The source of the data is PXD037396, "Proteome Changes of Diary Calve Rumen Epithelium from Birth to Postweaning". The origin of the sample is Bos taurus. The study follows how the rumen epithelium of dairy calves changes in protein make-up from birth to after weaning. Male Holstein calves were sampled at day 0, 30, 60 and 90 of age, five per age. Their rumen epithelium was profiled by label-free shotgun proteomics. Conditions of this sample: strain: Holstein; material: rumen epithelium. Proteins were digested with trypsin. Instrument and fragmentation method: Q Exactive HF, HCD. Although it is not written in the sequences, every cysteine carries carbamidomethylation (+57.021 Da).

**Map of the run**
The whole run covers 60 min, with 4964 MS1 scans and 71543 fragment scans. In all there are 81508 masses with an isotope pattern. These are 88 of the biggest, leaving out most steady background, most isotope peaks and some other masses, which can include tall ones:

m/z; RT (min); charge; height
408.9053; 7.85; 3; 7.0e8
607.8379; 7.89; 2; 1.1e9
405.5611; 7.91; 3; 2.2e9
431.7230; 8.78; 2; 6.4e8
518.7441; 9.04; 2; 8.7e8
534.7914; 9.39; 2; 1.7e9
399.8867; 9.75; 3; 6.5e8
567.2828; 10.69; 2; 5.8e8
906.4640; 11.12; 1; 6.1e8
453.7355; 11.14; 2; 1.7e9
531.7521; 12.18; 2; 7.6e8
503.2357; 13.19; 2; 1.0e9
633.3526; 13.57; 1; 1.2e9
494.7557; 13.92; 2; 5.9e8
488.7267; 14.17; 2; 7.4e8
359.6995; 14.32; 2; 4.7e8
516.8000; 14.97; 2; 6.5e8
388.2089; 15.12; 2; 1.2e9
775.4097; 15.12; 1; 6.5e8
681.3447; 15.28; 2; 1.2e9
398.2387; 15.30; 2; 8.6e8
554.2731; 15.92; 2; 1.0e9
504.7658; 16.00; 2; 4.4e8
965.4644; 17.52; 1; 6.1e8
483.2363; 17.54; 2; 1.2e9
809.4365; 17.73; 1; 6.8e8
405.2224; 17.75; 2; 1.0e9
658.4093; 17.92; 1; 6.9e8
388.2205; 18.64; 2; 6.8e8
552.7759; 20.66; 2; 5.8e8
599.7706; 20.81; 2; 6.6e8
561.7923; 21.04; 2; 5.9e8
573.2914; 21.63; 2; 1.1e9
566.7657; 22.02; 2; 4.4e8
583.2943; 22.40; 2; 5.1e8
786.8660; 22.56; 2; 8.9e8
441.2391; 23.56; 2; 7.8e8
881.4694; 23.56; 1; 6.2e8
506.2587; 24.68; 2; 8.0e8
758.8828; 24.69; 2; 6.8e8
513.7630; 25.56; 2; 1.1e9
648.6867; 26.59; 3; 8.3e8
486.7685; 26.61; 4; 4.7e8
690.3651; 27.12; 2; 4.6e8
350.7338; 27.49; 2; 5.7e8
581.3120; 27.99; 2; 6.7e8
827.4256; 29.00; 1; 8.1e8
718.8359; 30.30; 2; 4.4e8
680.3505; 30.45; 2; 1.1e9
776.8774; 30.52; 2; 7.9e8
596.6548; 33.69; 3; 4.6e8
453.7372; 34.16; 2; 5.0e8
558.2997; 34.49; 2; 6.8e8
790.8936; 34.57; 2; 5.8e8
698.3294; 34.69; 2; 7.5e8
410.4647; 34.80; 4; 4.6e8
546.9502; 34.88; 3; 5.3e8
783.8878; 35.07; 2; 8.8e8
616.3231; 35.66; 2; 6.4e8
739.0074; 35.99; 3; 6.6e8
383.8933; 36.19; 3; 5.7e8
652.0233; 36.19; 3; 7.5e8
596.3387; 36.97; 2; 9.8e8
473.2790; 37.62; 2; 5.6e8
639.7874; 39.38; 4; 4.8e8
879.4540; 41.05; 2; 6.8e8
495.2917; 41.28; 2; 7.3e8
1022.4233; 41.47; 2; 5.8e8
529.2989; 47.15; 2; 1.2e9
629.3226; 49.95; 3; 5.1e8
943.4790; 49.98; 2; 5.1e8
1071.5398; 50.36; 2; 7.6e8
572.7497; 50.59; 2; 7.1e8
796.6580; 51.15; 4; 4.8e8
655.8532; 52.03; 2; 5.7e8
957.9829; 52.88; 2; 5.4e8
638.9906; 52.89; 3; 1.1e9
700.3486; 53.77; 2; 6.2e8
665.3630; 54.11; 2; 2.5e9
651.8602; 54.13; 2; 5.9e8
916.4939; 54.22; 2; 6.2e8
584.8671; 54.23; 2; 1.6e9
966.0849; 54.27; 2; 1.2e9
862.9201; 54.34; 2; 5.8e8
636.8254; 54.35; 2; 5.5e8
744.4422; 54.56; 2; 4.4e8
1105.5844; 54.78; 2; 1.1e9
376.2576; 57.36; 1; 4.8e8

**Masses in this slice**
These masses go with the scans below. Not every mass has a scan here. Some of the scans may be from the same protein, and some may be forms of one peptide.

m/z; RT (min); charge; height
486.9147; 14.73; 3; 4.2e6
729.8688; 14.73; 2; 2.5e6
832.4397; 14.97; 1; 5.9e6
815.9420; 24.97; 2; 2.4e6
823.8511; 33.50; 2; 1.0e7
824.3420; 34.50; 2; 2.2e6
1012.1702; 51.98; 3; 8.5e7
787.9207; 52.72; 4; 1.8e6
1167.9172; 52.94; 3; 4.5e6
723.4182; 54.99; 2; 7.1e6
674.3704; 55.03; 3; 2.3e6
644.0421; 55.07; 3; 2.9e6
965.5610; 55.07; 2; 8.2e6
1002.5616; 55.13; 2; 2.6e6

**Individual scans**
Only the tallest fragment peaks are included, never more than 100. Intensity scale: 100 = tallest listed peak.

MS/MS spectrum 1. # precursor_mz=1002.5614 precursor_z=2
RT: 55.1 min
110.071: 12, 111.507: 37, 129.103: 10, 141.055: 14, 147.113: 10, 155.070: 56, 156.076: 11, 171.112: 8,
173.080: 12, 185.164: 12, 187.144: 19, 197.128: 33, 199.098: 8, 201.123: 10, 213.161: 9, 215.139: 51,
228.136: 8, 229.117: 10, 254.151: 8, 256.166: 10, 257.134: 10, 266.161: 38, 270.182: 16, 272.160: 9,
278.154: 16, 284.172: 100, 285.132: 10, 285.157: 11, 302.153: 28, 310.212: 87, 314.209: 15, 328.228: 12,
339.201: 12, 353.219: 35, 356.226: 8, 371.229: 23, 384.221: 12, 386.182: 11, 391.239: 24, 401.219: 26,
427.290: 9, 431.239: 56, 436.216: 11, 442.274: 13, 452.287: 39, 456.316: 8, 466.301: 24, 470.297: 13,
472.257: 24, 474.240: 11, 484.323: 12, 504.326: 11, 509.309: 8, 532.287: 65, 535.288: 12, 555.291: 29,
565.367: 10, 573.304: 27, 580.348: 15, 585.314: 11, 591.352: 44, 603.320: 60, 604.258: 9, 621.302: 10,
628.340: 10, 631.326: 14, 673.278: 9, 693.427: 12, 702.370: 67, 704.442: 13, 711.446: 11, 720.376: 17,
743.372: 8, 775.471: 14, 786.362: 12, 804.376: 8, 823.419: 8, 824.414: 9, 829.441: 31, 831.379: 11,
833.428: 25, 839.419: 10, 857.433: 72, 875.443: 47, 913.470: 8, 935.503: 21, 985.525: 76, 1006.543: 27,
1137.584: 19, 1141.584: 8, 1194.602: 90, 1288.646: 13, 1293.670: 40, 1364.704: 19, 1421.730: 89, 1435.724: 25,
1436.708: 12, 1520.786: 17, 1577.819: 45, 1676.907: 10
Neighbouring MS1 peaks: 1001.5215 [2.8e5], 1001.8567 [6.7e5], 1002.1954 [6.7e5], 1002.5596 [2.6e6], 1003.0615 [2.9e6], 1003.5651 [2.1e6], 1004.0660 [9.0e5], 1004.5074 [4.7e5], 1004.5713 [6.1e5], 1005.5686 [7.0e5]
ID: ITIVGVGAVGMACAISILMK, 0.99
Source protein: L-lactate dehydrogenase A chain (LDHA, P19858)
Fragment matches: [(1194.60, "y_11"), (1421.73, "y_14"), (310.21, "b_3-18"), (702.37, "y_14-18^2"), (215.14, "b_2"), (1577.82, "y_16"), (591.35, "y_5"), (1293.67, "y_12"), (197.13, "b_2-18"), (1006.54, "y_9"), (466.30, "b_5-18"), (391.24, "y_3"), (371.23, "TIVG internal"), (935.50, "y_8"), (1137.58, "y_10"), (187.14, "a_2"), (1364.70, "y_13"), (1520.79, "y_15"), (270.18, "IVG internal"), (278.15, "y_2"), (314.21, "TIV internal"), (775.47, "y_7"), (704.44, "y_6"), (328.23, "b_3"), (693.43, "b_8-18"), (285.16, "GVGA internal"), (504.33, "y_4"), (711.45, "b_8"), (147.11, "y_1"), (565.37, "b_6-18"), (129.10, "y_1-18"), (1676.91, "y_17"), (256.17, "VGV internal"), (272.16, "AIS internal"), (427.29, "b_4"), (254.15, "AIS-18 internal"), (228.14, "VGA internal")]

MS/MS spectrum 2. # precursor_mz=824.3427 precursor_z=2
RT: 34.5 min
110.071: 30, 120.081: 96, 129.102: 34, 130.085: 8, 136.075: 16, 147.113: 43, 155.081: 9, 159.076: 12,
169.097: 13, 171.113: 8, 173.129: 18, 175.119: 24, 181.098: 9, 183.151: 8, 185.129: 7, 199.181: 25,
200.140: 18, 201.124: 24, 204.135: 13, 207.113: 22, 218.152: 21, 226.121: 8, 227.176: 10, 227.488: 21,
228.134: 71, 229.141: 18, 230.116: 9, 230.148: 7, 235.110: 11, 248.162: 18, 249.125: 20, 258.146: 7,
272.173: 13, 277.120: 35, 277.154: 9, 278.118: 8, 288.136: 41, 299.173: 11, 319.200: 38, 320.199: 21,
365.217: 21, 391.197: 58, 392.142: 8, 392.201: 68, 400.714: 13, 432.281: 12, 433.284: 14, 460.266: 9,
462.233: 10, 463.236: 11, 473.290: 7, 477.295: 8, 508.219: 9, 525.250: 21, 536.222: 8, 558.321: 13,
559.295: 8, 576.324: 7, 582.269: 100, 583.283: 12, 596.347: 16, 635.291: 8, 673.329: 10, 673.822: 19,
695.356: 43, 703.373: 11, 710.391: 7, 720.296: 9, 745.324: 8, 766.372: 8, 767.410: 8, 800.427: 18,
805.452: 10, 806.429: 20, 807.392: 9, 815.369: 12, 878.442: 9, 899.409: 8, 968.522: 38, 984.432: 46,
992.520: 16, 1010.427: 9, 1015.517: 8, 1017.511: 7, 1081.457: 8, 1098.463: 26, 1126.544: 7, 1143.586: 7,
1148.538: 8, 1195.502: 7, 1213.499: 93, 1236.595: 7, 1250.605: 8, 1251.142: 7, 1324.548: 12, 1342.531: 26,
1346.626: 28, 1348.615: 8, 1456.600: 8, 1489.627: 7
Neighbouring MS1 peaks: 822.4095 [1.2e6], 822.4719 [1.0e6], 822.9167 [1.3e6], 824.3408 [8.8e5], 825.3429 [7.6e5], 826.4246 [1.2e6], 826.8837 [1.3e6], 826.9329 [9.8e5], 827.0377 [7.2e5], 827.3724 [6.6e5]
ID: ASFEN[Deamidated]NCEIGCFAK, 0.95
Source protein: Eukaryotic translation initiation factor 6 (EIF6, Q9TU47)
Fragment matches: [(582.27, "y_5"), (120.08, "F immonium"), (1213.50, "y_10"), (984.43, "y_8"), (695.36, "y_6"), (147.11, "y_1"), (288.14, "b_3-18"), (129.10, "y_1-18"), (1342.53, "y_11"), (1098.46, "y_9"), (201.12, "y_2-17"), (365.22, "y_3"), (525.25, "y_4"), (218.15, "y_2"), (200.14, "y_2-18"), (159.08, "b_2"), (1324.55, "y_11-18"), (508.22, "y_4-17"), (130.09, "y_1-17"), (1081.46, "y_9-17"), (1489.63, "y_12"), (1195.50, "y_10-18")]

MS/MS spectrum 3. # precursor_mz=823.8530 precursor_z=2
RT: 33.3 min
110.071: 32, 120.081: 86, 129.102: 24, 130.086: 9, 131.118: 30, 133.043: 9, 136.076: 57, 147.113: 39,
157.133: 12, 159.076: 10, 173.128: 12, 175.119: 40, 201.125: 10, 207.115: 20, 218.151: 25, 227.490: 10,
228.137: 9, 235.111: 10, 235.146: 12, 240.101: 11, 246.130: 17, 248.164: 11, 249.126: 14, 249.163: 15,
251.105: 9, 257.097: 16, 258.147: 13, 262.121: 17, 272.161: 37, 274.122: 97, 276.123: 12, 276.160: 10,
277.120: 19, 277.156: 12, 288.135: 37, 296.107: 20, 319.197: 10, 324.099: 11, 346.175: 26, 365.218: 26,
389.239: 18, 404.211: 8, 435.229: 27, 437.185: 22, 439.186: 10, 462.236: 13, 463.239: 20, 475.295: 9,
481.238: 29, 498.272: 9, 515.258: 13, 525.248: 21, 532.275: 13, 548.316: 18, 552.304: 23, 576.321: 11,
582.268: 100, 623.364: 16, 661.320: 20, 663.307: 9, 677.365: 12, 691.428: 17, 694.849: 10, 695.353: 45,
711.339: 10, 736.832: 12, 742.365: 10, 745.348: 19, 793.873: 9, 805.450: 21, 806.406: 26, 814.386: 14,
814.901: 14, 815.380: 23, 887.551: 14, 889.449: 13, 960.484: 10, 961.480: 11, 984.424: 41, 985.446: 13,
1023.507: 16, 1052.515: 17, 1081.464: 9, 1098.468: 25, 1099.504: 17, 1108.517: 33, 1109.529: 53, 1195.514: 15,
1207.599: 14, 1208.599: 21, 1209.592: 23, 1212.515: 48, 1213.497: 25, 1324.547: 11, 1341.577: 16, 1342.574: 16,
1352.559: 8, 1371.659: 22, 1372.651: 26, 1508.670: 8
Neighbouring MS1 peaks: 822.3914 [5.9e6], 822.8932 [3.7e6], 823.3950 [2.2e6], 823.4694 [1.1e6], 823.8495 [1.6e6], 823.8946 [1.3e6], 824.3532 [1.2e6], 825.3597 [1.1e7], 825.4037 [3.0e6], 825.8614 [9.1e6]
Against scan 2, the neutral mass is about 0.98 Da lighter. Recurring here: that scan's y_1, y_2, y_3, y_4, y_5, y_6, y_8 and y_9. Moved by the same mass: scan 2's y_10 to 1212.52.
ID: ASFENNCEIGCFAK, 0.99
Source protein: Eukaryotic translation initiation factor 6 (EIF6, Q9TU47)
Fragment matches: [(582.27, "y_5"), (120.08, "F immonium"), (1212.52, "y_10"), (695.35, "y_6"), (984.42, "y_8"), (147.11, "y_1"), (288.14, "b_3-18"), (365.22, "y_3"), (218.15, "y_2"), (1098.47, "y_9"), (129.10, "y_1-18"), (525.25, "y_4"), (201.13, "y_2-17"), (159.08, "b_2"), (133.04, "C(cam) immonium"), (130.09, "y_1-17")]
Looks chimeric with: LCYVGYNIEQEQK/2 at m/z 822.39, with b_2 274.12, y_3 404.21, b_3 437.19, y_4 532.28, y_9 1108.52, y_10 1207.60

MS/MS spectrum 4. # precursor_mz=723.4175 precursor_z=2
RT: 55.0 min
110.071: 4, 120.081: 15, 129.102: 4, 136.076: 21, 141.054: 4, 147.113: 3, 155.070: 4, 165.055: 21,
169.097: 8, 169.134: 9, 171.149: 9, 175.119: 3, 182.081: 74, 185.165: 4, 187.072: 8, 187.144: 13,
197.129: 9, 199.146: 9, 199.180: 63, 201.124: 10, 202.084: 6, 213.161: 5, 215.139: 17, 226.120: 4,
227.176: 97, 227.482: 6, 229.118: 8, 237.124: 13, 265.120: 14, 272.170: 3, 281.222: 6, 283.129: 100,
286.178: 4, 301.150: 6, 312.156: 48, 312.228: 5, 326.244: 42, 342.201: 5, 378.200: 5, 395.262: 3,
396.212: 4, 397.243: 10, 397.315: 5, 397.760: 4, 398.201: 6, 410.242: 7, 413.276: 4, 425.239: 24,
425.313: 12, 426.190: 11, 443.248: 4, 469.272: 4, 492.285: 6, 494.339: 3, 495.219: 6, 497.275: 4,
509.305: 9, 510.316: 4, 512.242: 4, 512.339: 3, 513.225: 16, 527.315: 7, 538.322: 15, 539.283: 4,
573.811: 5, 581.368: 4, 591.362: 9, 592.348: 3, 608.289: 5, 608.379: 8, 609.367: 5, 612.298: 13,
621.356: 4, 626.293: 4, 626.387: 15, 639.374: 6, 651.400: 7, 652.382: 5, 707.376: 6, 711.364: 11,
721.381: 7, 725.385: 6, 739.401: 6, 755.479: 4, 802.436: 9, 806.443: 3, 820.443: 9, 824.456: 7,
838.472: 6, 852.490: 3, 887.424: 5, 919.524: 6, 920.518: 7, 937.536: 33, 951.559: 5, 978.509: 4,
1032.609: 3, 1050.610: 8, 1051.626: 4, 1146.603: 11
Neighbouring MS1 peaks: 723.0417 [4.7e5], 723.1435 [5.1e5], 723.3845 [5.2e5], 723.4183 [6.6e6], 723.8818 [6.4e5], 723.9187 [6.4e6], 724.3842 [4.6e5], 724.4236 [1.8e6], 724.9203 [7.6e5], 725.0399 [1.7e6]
ID: LLVVSNPVDILTY, 0.70; else IIVVSNPVDILTY, 0.30
The sequence fits with Ile and with Leu.
Source protein: L-lactate dehydrogenase A chain (LDHA, P19858) (or a close relative)
Fragment matches, assuming the first: [(283.13, "y_2"), (227.18, "b_2"), (182.08, "y_1"), (199.18, "a_2"), (312.16, "PVD internal"), (326.24, "b_3"), (937.54, "b_9"), (425.24, "PVDI internal"), (136.08, "Y immonium"), (215.14, "LT internal"), (626.39, "b_6"), (538.32, "PVDIL internal"), (265.12, "y_2-18"), (187.14, "LT-28 internal"), (425.31, "b_4"), (201.12, "DI-28 internal"), (171.15, "VV-28 internal"), (820.44, "y_7"), (802.44, "y_7-18"), (169.13, "PV-28 internal"), (199.15, "VV internal"), (197.13, "PV internal"), (1050.61, "b_10"), (608.38, "b_6-18"), (229.12, "DI internal"), (920.52, "b_9-17"), (639.37, "PVDILT internal"), (919.52, "b_9-18"), (301.15, "VSN internal"), (398.20, "VSNP internal"), (202.08, "SN internal"), (213.16, "LV internal"), (342.20, "DIL internal"), (378.20, "y_3-18"), (609.37, "b_6-17"), (397.32, "a_4"), (312.23, "LVV internal"), (185.17, "LV-28 internal"), (443.25, "DILT internal"), (396.21, "y_3"), (286.18, "VVS internal"), (1032.61, "b_10-18"), (494.34, "b_5-18"), (512.34, "b_5")]

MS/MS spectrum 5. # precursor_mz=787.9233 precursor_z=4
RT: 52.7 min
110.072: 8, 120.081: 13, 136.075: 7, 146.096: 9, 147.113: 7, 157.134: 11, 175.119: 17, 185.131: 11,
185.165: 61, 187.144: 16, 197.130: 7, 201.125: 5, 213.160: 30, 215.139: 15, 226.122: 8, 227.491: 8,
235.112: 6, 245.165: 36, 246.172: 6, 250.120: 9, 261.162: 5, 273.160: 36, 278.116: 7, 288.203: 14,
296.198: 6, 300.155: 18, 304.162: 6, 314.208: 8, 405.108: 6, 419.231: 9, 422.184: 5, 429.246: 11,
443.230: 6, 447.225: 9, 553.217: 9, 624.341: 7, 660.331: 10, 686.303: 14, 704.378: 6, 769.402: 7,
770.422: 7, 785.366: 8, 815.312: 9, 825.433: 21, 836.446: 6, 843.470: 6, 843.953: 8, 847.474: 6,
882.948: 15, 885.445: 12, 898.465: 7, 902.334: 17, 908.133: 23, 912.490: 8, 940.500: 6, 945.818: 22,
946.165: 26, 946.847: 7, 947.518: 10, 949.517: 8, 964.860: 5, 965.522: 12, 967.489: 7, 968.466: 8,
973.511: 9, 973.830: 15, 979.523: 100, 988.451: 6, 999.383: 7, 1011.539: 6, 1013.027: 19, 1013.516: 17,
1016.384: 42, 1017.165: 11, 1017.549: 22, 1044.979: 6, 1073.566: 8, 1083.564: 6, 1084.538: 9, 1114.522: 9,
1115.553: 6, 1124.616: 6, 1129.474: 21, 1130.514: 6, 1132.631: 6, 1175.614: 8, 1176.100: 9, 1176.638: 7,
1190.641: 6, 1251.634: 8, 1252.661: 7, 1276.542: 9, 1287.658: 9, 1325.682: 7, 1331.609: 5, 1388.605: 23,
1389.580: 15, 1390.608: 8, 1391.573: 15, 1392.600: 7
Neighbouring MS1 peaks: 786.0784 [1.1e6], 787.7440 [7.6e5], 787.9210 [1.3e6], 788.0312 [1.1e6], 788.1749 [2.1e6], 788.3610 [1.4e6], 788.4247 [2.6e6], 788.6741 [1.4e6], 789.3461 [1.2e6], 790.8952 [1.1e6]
ID: VLTLSERPLDFLDLERPAPTPQNEEIR, 0.99
Source protein: Mitochondrial fission factor (MFF, Q3ZCD8)
Fragment matches: [(979.52, "y_25^3"), (185.17, "a_2"), (213.16, "b_2"), (908.13, "y_23^3"), (945.82, "y_24^3"), (825.43, "y_14^2"), (1013.03, "y_17^2"), (175.12, "y_1"), (882.95, "y_15^2"), (288.20, "y_2"), (120.08, "F immonium"), (885.45, "y_7"), (660.33, "y_5"), (1073.57, "b_19-17^2"), (314.21, "b_3"), (1175.61, "y_20^2"), (1251.63, "y_11"), (968.47, "y_8-18"), (949.52, "b_16^2"), (1124.62, "b_10"), (443.23, "y_7^2"), (296.20, "b_3-18"), (704.38, "y_12^2"), (1132.63, "b_20^2")]
Looks chimeric with: IADFLNSFDMSCR/2 at m/z 788.35, with b_3 300.16, y_3 422.18, b_4 447.23, y_9 1129.47, y_10 1276.54, y_11 1391.57

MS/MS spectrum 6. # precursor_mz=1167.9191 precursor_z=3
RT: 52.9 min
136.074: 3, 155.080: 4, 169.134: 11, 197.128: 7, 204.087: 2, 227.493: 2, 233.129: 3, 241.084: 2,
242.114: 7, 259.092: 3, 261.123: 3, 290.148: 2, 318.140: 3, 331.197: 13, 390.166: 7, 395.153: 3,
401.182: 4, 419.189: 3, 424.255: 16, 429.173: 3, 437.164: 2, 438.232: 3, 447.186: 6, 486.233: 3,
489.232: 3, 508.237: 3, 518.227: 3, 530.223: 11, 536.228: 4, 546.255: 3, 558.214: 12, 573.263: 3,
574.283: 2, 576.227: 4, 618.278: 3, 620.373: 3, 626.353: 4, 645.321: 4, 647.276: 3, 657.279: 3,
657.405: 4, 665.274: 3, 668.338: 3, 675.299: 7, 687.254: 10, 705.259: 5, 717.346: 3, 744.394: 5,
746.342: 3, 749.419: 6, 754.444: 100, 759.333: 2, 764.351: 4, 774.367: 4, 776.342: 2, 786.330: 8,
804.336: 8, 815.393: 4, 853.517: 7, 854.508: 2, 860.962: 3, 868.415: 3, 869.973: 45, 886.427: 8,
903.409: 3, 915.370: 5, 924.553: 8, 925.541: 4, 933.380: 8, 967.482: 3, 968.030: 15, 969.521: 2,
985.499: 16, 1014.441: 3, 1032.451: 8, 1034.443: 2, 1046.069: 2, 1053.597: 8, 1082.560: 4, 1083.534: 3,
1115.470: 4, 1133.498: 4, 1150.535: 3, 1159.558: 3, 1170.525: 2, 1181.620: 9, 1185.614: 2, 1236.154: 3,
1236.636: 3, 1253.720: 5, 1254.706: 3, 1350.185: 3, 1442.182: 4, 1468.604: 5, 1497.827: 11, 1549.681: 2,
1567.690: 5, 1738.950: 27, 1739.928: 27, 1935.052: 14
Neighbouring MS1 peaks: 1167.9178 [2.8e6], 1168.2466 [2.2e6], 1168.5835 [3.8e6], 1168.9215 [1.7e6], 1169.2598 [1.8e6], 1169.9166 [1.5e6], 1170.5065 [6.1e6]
ID: EEGPYEVEVTYDGVPVPGSPFSLEAVPPTKPSK, 0.99
Source protein: Filamin A (FLNA, F1N169)
Fragment matches: [(754.44, "y_7"), (869.97, "y_17^2"), (1738.95, "y_17"), (424.26, "PPTK internal"), (968.03, "y_19^2"), (1935.05, "y_19"), (331.20, "y_3"), (558.21, "b_5-18"), (1497.83, "y_14"), (169.13, "VP-28 internal"), (687.25, "b_6-18"), (786.33, "b_7-18"), (804.34, "b_7"), (1032.45, "b_9"), (1053.60, "y_10"), (924.55, "y_9"), (933.38, "b_8"), (390.17, "PYE internal"), (242.11, "PGS internal"), (197.13, "VP internal"), (853.52, "y_8"), (447.19, "EGPY internal"), (749.42, "y_14^2"), (705.26, "b_6"), (1468.60, "b_13"), (1253.72, "y_12"), (1567.69, "b_14"), (915.37, "b_8-18"), (657.41, "y_6"), (576.23, "b_5"), (1133.50, "b_10"), (1115.47, "b_10-18"), (155.08, "GP internal"), (645.32, "PFSLEA internal"), (438.23, "PVPGS internal"), (489.23, "PYEV internal"), (860.96, "y_17-18^2"), (1014.44, "b_9-18"), (717.35, "PYEVEV internal"), (136.07, "Y immonium"), (486.23, "PGSPF internal"), (259.09, "b_2"), (618.28, "PYEVE internal"), (419.19, "SPFS internal"), (233.13, "PY-28 internal"), (261.12, "PY internal"), (573.26, "PGSPFS internal"), (395.15, "b_4-18"), (776.34, "a_7"), (574.28, "PFSLE internal"), (1549.68, "b_14-18"), (1046.07, "y_21^2"), (437.16, "TYDG internal"), (241.08, "b_2-18")]

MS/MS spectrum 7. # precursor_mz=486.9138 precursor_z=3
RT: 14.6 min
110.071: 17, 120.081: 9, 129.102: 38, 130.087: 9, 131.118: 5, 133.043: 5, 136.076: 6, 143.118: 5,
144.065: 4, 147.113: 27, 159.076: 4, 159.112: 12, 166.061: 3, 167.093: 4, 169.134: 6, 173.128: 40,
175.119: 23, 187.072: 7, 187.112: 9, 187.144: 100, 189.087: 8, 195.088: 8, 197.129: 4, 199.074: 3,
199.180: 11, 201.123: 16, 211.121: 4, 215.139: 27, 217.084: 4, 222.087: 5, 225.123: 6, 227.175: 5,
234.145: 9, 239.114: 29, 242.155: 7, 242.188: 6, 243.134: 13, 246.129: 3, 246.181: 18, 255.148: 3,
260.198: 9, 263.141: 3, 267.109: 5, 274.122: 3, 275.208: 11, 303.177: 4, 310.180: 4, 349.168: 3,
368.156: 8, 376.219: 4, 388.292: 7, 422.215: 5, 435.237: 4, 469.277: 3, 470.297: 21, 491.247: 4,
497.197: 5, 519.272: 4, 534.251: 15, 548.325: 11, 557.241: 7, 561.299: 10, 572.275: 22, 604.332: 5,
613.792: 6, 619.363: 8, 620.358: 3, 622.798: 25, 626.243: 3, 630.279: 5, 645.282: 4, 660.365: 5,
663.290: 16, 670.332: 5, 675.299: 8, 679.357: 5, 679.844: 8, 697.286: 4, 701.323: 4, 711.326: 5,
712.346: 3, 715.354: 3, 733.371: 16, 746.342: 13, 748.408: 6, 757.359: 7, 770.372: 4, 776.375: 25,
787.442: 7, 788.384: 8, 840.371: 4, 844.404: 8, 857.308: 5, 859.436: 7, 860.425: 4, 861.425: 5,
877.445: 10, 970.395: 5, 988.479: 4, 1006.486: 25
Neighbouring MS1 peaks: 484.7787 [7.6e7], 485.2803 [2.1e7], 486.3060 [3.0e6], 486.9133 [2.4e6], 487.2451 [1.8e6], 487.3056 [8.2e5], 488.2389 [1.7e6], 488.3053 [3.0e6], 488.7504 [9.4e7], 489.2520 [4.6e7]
ID: TLTHEEEACLKK, 0.99
Source protein: L-lactate dehydrogenase A chain (LDHA, P19858)
Fragment matches: [(187.14, "a_2"), (129.10, "y_1-18"), (147.11, "y_1"), (215.14, "b_2"), (1006.49, "y_8"), (622.80, "y_10^2"), (572.28, "y_9^2"), (110.07, "H immonium"), (548.33, "y_4"), (275.21, "y_2"), (877.45, "y_7"), (130.09, "y_1-17"), (368.16, "THE internal"), (619.36, "y_5"), (859.44, "y_7-18"), (388.29, "y_3"), (748.41, "y_6"), (613.79, "y_10-18^2"), (497.20, "THEE internal"), (133.04, "C(cam) immonium"), (711.33, "b_6"), (670.33, "y_11-18^2"), (988.48, "y_8-18"), (860.43, "y_7-17"), (310.18, "y_5^2"), (197.13, "b_2-18"), (840.37, "b_7"), (435.24, "b_4-18")]

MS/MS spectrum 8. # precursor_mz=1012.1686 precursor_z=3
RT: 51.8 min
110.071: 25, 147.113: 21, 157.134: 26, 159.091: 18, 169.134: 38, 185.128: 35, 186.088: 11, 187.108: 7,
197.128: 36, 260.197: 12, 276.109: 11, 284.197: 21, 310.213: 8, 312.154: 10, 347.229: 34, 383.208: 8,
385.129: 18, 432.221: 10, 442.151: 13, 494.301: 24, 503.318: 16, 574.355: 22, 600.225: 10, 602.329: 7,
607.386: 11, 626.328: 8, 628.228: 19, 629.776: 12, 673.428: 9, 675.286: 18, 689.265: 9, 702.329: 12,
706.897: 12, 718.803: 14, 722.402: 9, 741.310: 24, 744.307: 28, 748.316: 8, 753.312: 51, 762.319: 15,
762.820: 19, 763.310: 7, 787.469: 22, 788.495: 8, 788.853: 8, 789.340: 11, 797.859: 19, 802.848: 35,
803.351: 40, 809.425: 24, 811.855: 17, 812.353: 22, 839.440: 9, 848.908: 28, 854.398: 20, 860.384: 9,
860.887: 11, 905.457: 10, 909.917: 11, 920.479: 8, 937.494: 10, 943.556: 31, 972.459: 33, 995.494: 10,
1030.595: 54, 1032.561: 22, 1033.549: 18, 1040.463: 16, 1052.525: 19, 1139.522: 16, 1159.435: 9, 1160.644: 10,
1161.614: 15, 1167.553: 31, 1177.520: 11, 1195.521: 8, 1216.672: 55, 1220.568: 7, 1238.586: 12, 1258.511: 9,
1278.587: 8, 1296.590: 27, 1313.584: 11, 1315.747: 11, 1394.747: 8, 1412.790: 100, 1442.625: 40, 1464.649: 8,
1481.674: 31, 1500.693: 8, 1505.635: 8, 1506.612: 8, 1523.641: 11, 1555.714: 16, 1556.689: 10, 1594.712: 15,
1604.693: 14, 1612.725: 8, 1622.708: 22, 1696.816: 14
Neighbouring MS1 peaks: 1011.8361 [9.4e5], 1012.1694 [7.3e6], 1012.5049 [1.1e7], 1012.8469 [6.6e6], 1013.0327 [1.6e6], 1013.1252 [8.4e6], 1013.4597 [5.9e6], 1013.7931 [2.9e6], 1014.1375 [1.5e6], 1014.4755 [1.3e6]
ID: SCHGWILGEHGDSSVPVWSGVNVAGVSLK, 0.99
Source protein: L-lactate dehydrogenase A chain (LDHA, P19858)
Fragment matches: [(1412.79, "y_14"), (1216.67, "y_12"), (1030.60, "y_11"), (753.31, "b_14-18^2"), (803.35, "b_15-18^2+i"), (169.13, "VP-28 internal"), (197.13, "VP internal"), (802.85, "b_15-18^2"), (347.23, "y_3"), (943.56, "y_10"), (110.07, "H immonium"), (741.31, "b_6"), (787.47, "y_8"), (574.36, "y_6"), (812.35, "b_15^2+i"), (1622.71, "b_15"), (284.20, "ILG internal"), (147.11, "y_1"), (854.40, "b_7"), (628.23, "b_5"), (762.82, "b_14^2+i"), (675.29, "b_12^2"), (159.09, "W immonium"), (385.13, "b_3"), (811.86, "b_15^2"), (503.32, "y_5"), (1040.46, "b_9"), (762.32, "b_14^2"), (1594.71, "a_15"), (1604.69, "b_15-18"), (718.80, "b_13^2"), (442.15, "b_4"), (706.90, "y_14^2"), (260.20, "y_2"), (1523.64, "b_14"), (1315.75, "y_13"), (1177.52, "b_10"), (860.89, "b_16^2+i"), (909.92, "b_17^2"), (673.43, "y_7"), (860.38, "b_16^2"), (920.48, "y_19-18^2"), (383.21, "PVW internal"), (626.33, "PVWSGV internal"), (1505.64, "b_14-18"), (187.11, "SV internal")]

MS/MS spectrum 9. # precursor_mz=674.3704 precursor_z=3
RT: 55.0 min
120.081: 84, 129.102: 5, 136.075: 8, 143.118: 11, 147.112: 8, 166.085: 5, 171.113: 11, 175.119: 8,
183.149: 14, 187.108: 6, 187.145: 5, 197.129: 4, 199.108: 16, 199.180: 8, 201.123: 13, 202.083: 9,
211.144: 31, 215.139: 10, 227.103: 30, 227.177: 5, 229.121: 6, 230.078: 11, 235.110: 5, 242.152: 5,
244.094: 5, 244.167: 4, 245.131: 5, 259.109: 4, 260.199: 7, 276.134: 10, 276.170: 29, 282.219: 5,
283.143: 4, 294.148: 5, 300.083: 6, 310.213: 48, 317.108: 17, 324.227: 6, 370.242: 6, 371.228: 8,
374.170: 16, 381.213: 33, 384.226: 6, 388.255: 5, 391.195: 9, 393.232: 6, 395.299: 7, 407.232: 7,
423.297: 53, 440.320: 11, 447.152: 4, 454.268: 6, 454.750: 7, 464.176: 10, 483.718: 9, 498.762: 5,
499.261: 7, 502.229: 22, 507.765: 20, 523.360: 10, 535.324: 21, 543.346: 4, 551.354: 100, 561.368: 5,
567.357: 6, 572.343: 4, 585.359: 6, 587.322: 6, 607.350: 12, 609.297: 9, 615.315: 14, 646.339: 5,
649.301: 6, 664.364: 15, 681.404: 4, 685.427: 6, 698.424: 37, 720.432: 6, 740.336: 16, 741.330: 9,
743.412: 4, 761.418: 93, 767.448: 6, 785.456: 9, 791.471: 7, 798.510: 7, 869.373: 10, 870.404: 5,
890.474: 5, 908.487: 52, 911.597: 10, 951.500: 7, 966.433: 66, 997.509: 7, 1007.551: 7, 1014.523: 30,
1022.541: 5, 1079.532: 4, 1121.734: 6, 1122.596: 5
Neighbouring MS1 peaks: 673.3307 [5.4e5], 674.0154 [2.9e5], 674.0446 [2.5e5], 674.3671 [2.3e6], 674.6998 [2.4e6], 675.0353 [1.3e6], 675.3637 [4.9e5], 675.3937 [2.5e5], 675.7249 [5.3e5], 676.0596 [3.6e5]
ID: ITIVGVGAVGMACAISILM[Oxidation]K with an M+1 precursor, 0.90
Source protein: L-lactate dehydrogenase A chain (LDHA, P19858)
Fragment matches: [(310.21, "b_3-18"), (607.35, "y_5"), (215.14, "b_2"), (147.11, "y_1"), (407.23, "y_3"), (951.50, "y_8"), (791.47, "y_7"), (720.43, "y_6"), (646.34, "y_12-18^2"), (187.15, "a_2"), (294.15, "y_2"), (1022.54, "y_9"), (129.10, "y_1-18"), (197.13, "b_2-18"), (543.35, "y_5-64")]

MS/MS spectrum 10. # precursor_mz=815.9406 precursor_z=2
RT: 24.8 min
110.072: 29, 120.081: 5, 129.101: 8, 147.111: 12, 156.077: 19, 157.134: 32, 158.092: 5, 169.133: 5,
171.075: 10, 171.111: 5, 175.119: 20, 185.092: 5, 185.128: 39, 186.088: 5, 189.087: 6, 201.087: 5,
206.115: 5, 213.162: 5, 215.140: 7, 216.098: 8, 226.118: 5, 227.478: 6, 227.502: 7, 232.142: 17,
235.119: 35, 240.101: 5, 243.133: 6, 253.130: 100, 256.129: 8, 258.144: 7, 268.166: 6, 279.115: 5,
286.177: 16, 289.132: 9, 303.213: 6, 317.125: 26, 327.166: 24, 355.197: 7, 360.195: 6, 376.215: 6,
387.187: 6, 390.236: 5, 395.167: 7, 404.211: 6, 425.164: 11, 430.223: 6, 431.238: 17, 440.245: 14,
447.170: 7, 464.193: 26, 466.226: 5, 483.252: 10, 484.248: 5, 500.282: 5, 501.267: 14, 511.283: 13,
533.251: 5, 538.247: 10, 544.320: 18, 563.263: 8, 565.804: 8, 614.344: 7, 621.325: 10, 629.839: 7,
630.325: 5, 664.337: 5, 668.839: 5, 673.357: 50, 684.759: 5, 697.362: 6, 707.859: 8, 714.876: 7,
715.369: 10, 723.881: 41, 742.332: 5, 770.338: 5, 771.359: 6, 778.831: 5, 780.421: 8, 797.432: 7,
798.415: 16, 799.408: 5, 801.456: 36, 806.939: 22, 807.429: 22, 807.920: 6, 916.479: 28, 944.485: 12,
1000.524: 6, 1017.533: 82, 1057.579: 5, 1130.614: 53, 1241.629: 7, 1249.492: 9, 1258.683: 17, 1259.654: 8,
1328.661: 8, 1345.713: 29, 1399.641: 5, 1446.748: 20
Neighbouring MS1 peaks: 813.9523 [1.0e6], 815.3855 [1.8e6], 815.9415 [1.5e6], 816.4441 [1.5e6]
ID: ALTSQLTDKELAQGR, 0.99
Source protein: Malic enzyme (ME2, A0A3Q1MWG7)
Fragment matches: [(1017.53, "y_9"), (1130.61, "y_10"), (673.36, "y_6"), (723.88, "y_13^2"), (185.13, "b_2"), (801.46, "y_7"), (157.13, "a_2"), (1345.71, "y_12"), (916.48, "y_8"), (807.43, "precursor-17^2"), (806.94, "precursor-18^2"), (175.12, "y_1"), (1446.75, "y_13"), (544.32, "y_5"), (1258.68, "y_11"), (232.14, "y_2"), (431.24, "y_4"), (286.18, "b_3"), (501.27, "b_5"), (483.25, "b_5-18"), (715.37, "y_13-17^2"), (621.33, "y_11-17^2"), (171.08, "TS-18 internal"), (216.10, "SQ internal"), (780.42, "y_14^2"), (565.80, "y_10^2"), (1328.66, "y_12-17"), (614.34, "b_6"), (1241.63, "y_11-17"), (714.88, "y_13-18^2"), (258.14, "KE internal"), (629.84, "y_11^2"), (355.20, "b_4-18"), (215.14, "LT internal"), (360.20, "y_3"), (268.17, "b_3-18"), (189.09, "TS internal"), (243.13, "EL internal"), (1000.52, "y_9-17"), (158.09, "y_1-17"), (484.25, "b_5-17"), (186.09, "QG internal")]

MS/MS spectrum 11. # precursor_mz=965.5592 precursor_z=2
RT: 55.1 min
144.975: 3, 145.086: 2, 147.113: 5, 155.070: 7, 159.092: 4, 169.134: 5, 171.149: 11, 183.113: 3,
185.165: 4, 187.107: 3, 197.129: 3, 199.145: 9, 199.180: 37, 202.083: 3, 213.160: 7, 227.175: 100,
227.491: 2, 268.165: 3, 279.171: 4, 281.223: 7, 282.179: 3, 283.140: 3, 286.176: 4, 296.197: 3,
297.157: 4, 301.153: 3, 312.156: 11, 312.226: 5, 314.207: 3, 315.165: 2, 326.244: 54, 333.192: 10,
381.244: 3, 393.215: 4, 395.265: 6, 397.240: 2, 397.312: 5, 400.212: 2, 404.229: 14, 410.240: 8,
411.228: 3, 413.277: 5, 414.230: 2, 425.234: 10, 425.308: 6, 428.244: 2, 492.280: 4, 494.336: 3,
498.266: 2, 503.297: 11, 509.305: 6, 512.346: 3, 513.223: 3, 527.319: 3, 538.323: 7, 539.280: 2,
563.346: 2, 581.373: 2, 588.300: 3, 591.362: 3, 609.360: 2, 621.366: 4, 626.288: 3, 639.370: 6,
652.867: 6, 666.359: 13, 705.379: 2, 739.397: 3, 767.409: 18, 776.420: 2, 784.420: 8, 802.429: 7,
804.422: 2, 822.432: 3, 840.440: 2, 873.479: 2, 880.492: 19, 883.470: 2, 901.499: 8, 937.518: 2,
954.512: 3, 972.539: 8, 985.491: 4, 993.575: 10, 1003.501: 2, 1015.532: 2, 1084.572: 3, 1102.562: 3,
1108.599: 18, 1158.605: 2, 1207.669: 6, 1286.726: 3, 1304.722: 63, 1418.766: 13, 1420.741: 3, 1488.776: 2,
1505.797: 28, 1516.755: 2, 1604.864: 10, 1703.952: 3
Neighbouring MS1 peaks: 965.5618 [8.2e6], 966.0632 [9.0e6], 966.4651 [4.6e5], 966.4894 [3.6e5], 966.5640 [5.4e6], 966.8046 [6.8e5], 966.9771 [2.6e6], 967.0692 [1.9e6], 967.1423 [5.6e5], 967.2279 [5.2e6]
ID: LLVVSNPVDILTYVAWK, 0.95; else LIVVSNPVDILTYVAWK, 0.05
The sequence fits with Ile and with Leu.
Source protein: L-lactate dehydrogenase A chain (LDHA, P19858) (or a close relative)
Fragment matches, assuming the first: [(227.18, "b_2"), (1304.72, "y_11"), (326.24, "b_3"), (199.18, "a_2"), (1505.80, "y_13"), (880.49, "y_7"), (767.41, "y_6"), (1108.60, "y_9"), (404.23, "y_3"), (1418.77, "y_12"), (666.36, "y_5"), (503.30, "y_4"), (171.15, "VV-28 internal"), (312.16, "PVD internal"), (993.58, "y_8"), (333.19, "y_2"), (1604.86, "y_14"), (199.15, "VV internal"), (213.16, "LV internal"), (538.32, "PVDIL internal"), (425.31, "b_4"), (652.87, "y_11^2"), (1207.67, "y_10"), (639.37, "PVDILT internal"), (147.11, "y_1"), (312.23, "LVV internal"), (169.13, "PV-28 internal"), (286.18, "VVS internal"), (159.09, "W immonium"), (185.17, "LV-28 internal"), (197.13, "PV internal"), (512.35, "b_5"), (187.11, "VS internal"), (202.08, "SN internal"), (301.15, "VSN internal"), (268.17, "VVS-18 internal"), (494.34, "b_5-18"), (283.14, "VSN-18 internal"), (1286.73, "y_11-18"), (1488.78, "y_13-17"), (609.36, "b_6-17")]

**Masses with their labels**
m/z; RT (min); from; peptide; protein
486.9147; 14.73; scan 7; TLTHEEEACLKK; LDHA
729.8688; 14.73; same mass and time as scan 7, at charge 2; TLTHEEEACLKK; LDHA
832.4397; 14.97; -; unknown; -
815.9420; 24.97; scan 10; ALTSQLTDKELAQGR; ME2
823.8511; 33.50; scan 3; ASFENNCEIGCFAK; EIF6
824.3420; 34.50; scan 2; ASFEN[Deamidated]NCEIGCFAK; EIF6
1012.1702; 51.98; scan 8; SCHGWILGEHGDSSVPVWSGVNVAGVSLK; LDHA
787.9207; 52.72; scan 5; VLTLSERPLDFLDLERPAPTPQNEEIR; MFF
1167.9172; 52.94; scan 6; EEGPYEVEVTYDGVPVPGSPFSLEAVPPTKPSK; FLNA
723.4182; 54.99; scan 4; LLVVSNPVDILTY (I or L uncertain); LDHA (or a close relative)
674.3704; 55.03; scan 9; ITIVGVGAVGMACAISILM[Oxidation]K with an M+1 precursor; LDHA
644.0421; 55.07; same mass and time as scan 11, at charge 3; LLVVSNPVDILTYVAWK; LDHA (or a close relative)
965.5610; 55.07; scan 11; LLVVSNPVDILTYVAWK; LDHA (or a close relative)
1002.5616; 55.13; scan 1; ITIVGVGAVGMACAISILMK; LDHA

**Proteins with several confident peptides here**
- Scans 1, 4, 7, 8, 9 and 11: 5 peptides of L-lactate dehydrogenase A chain (LDHA, P19858). These scans cover residues 23-42, 133-149, 184-212 and 307-318 of its 332 residues. 2 of the peptides could also come from a close relative.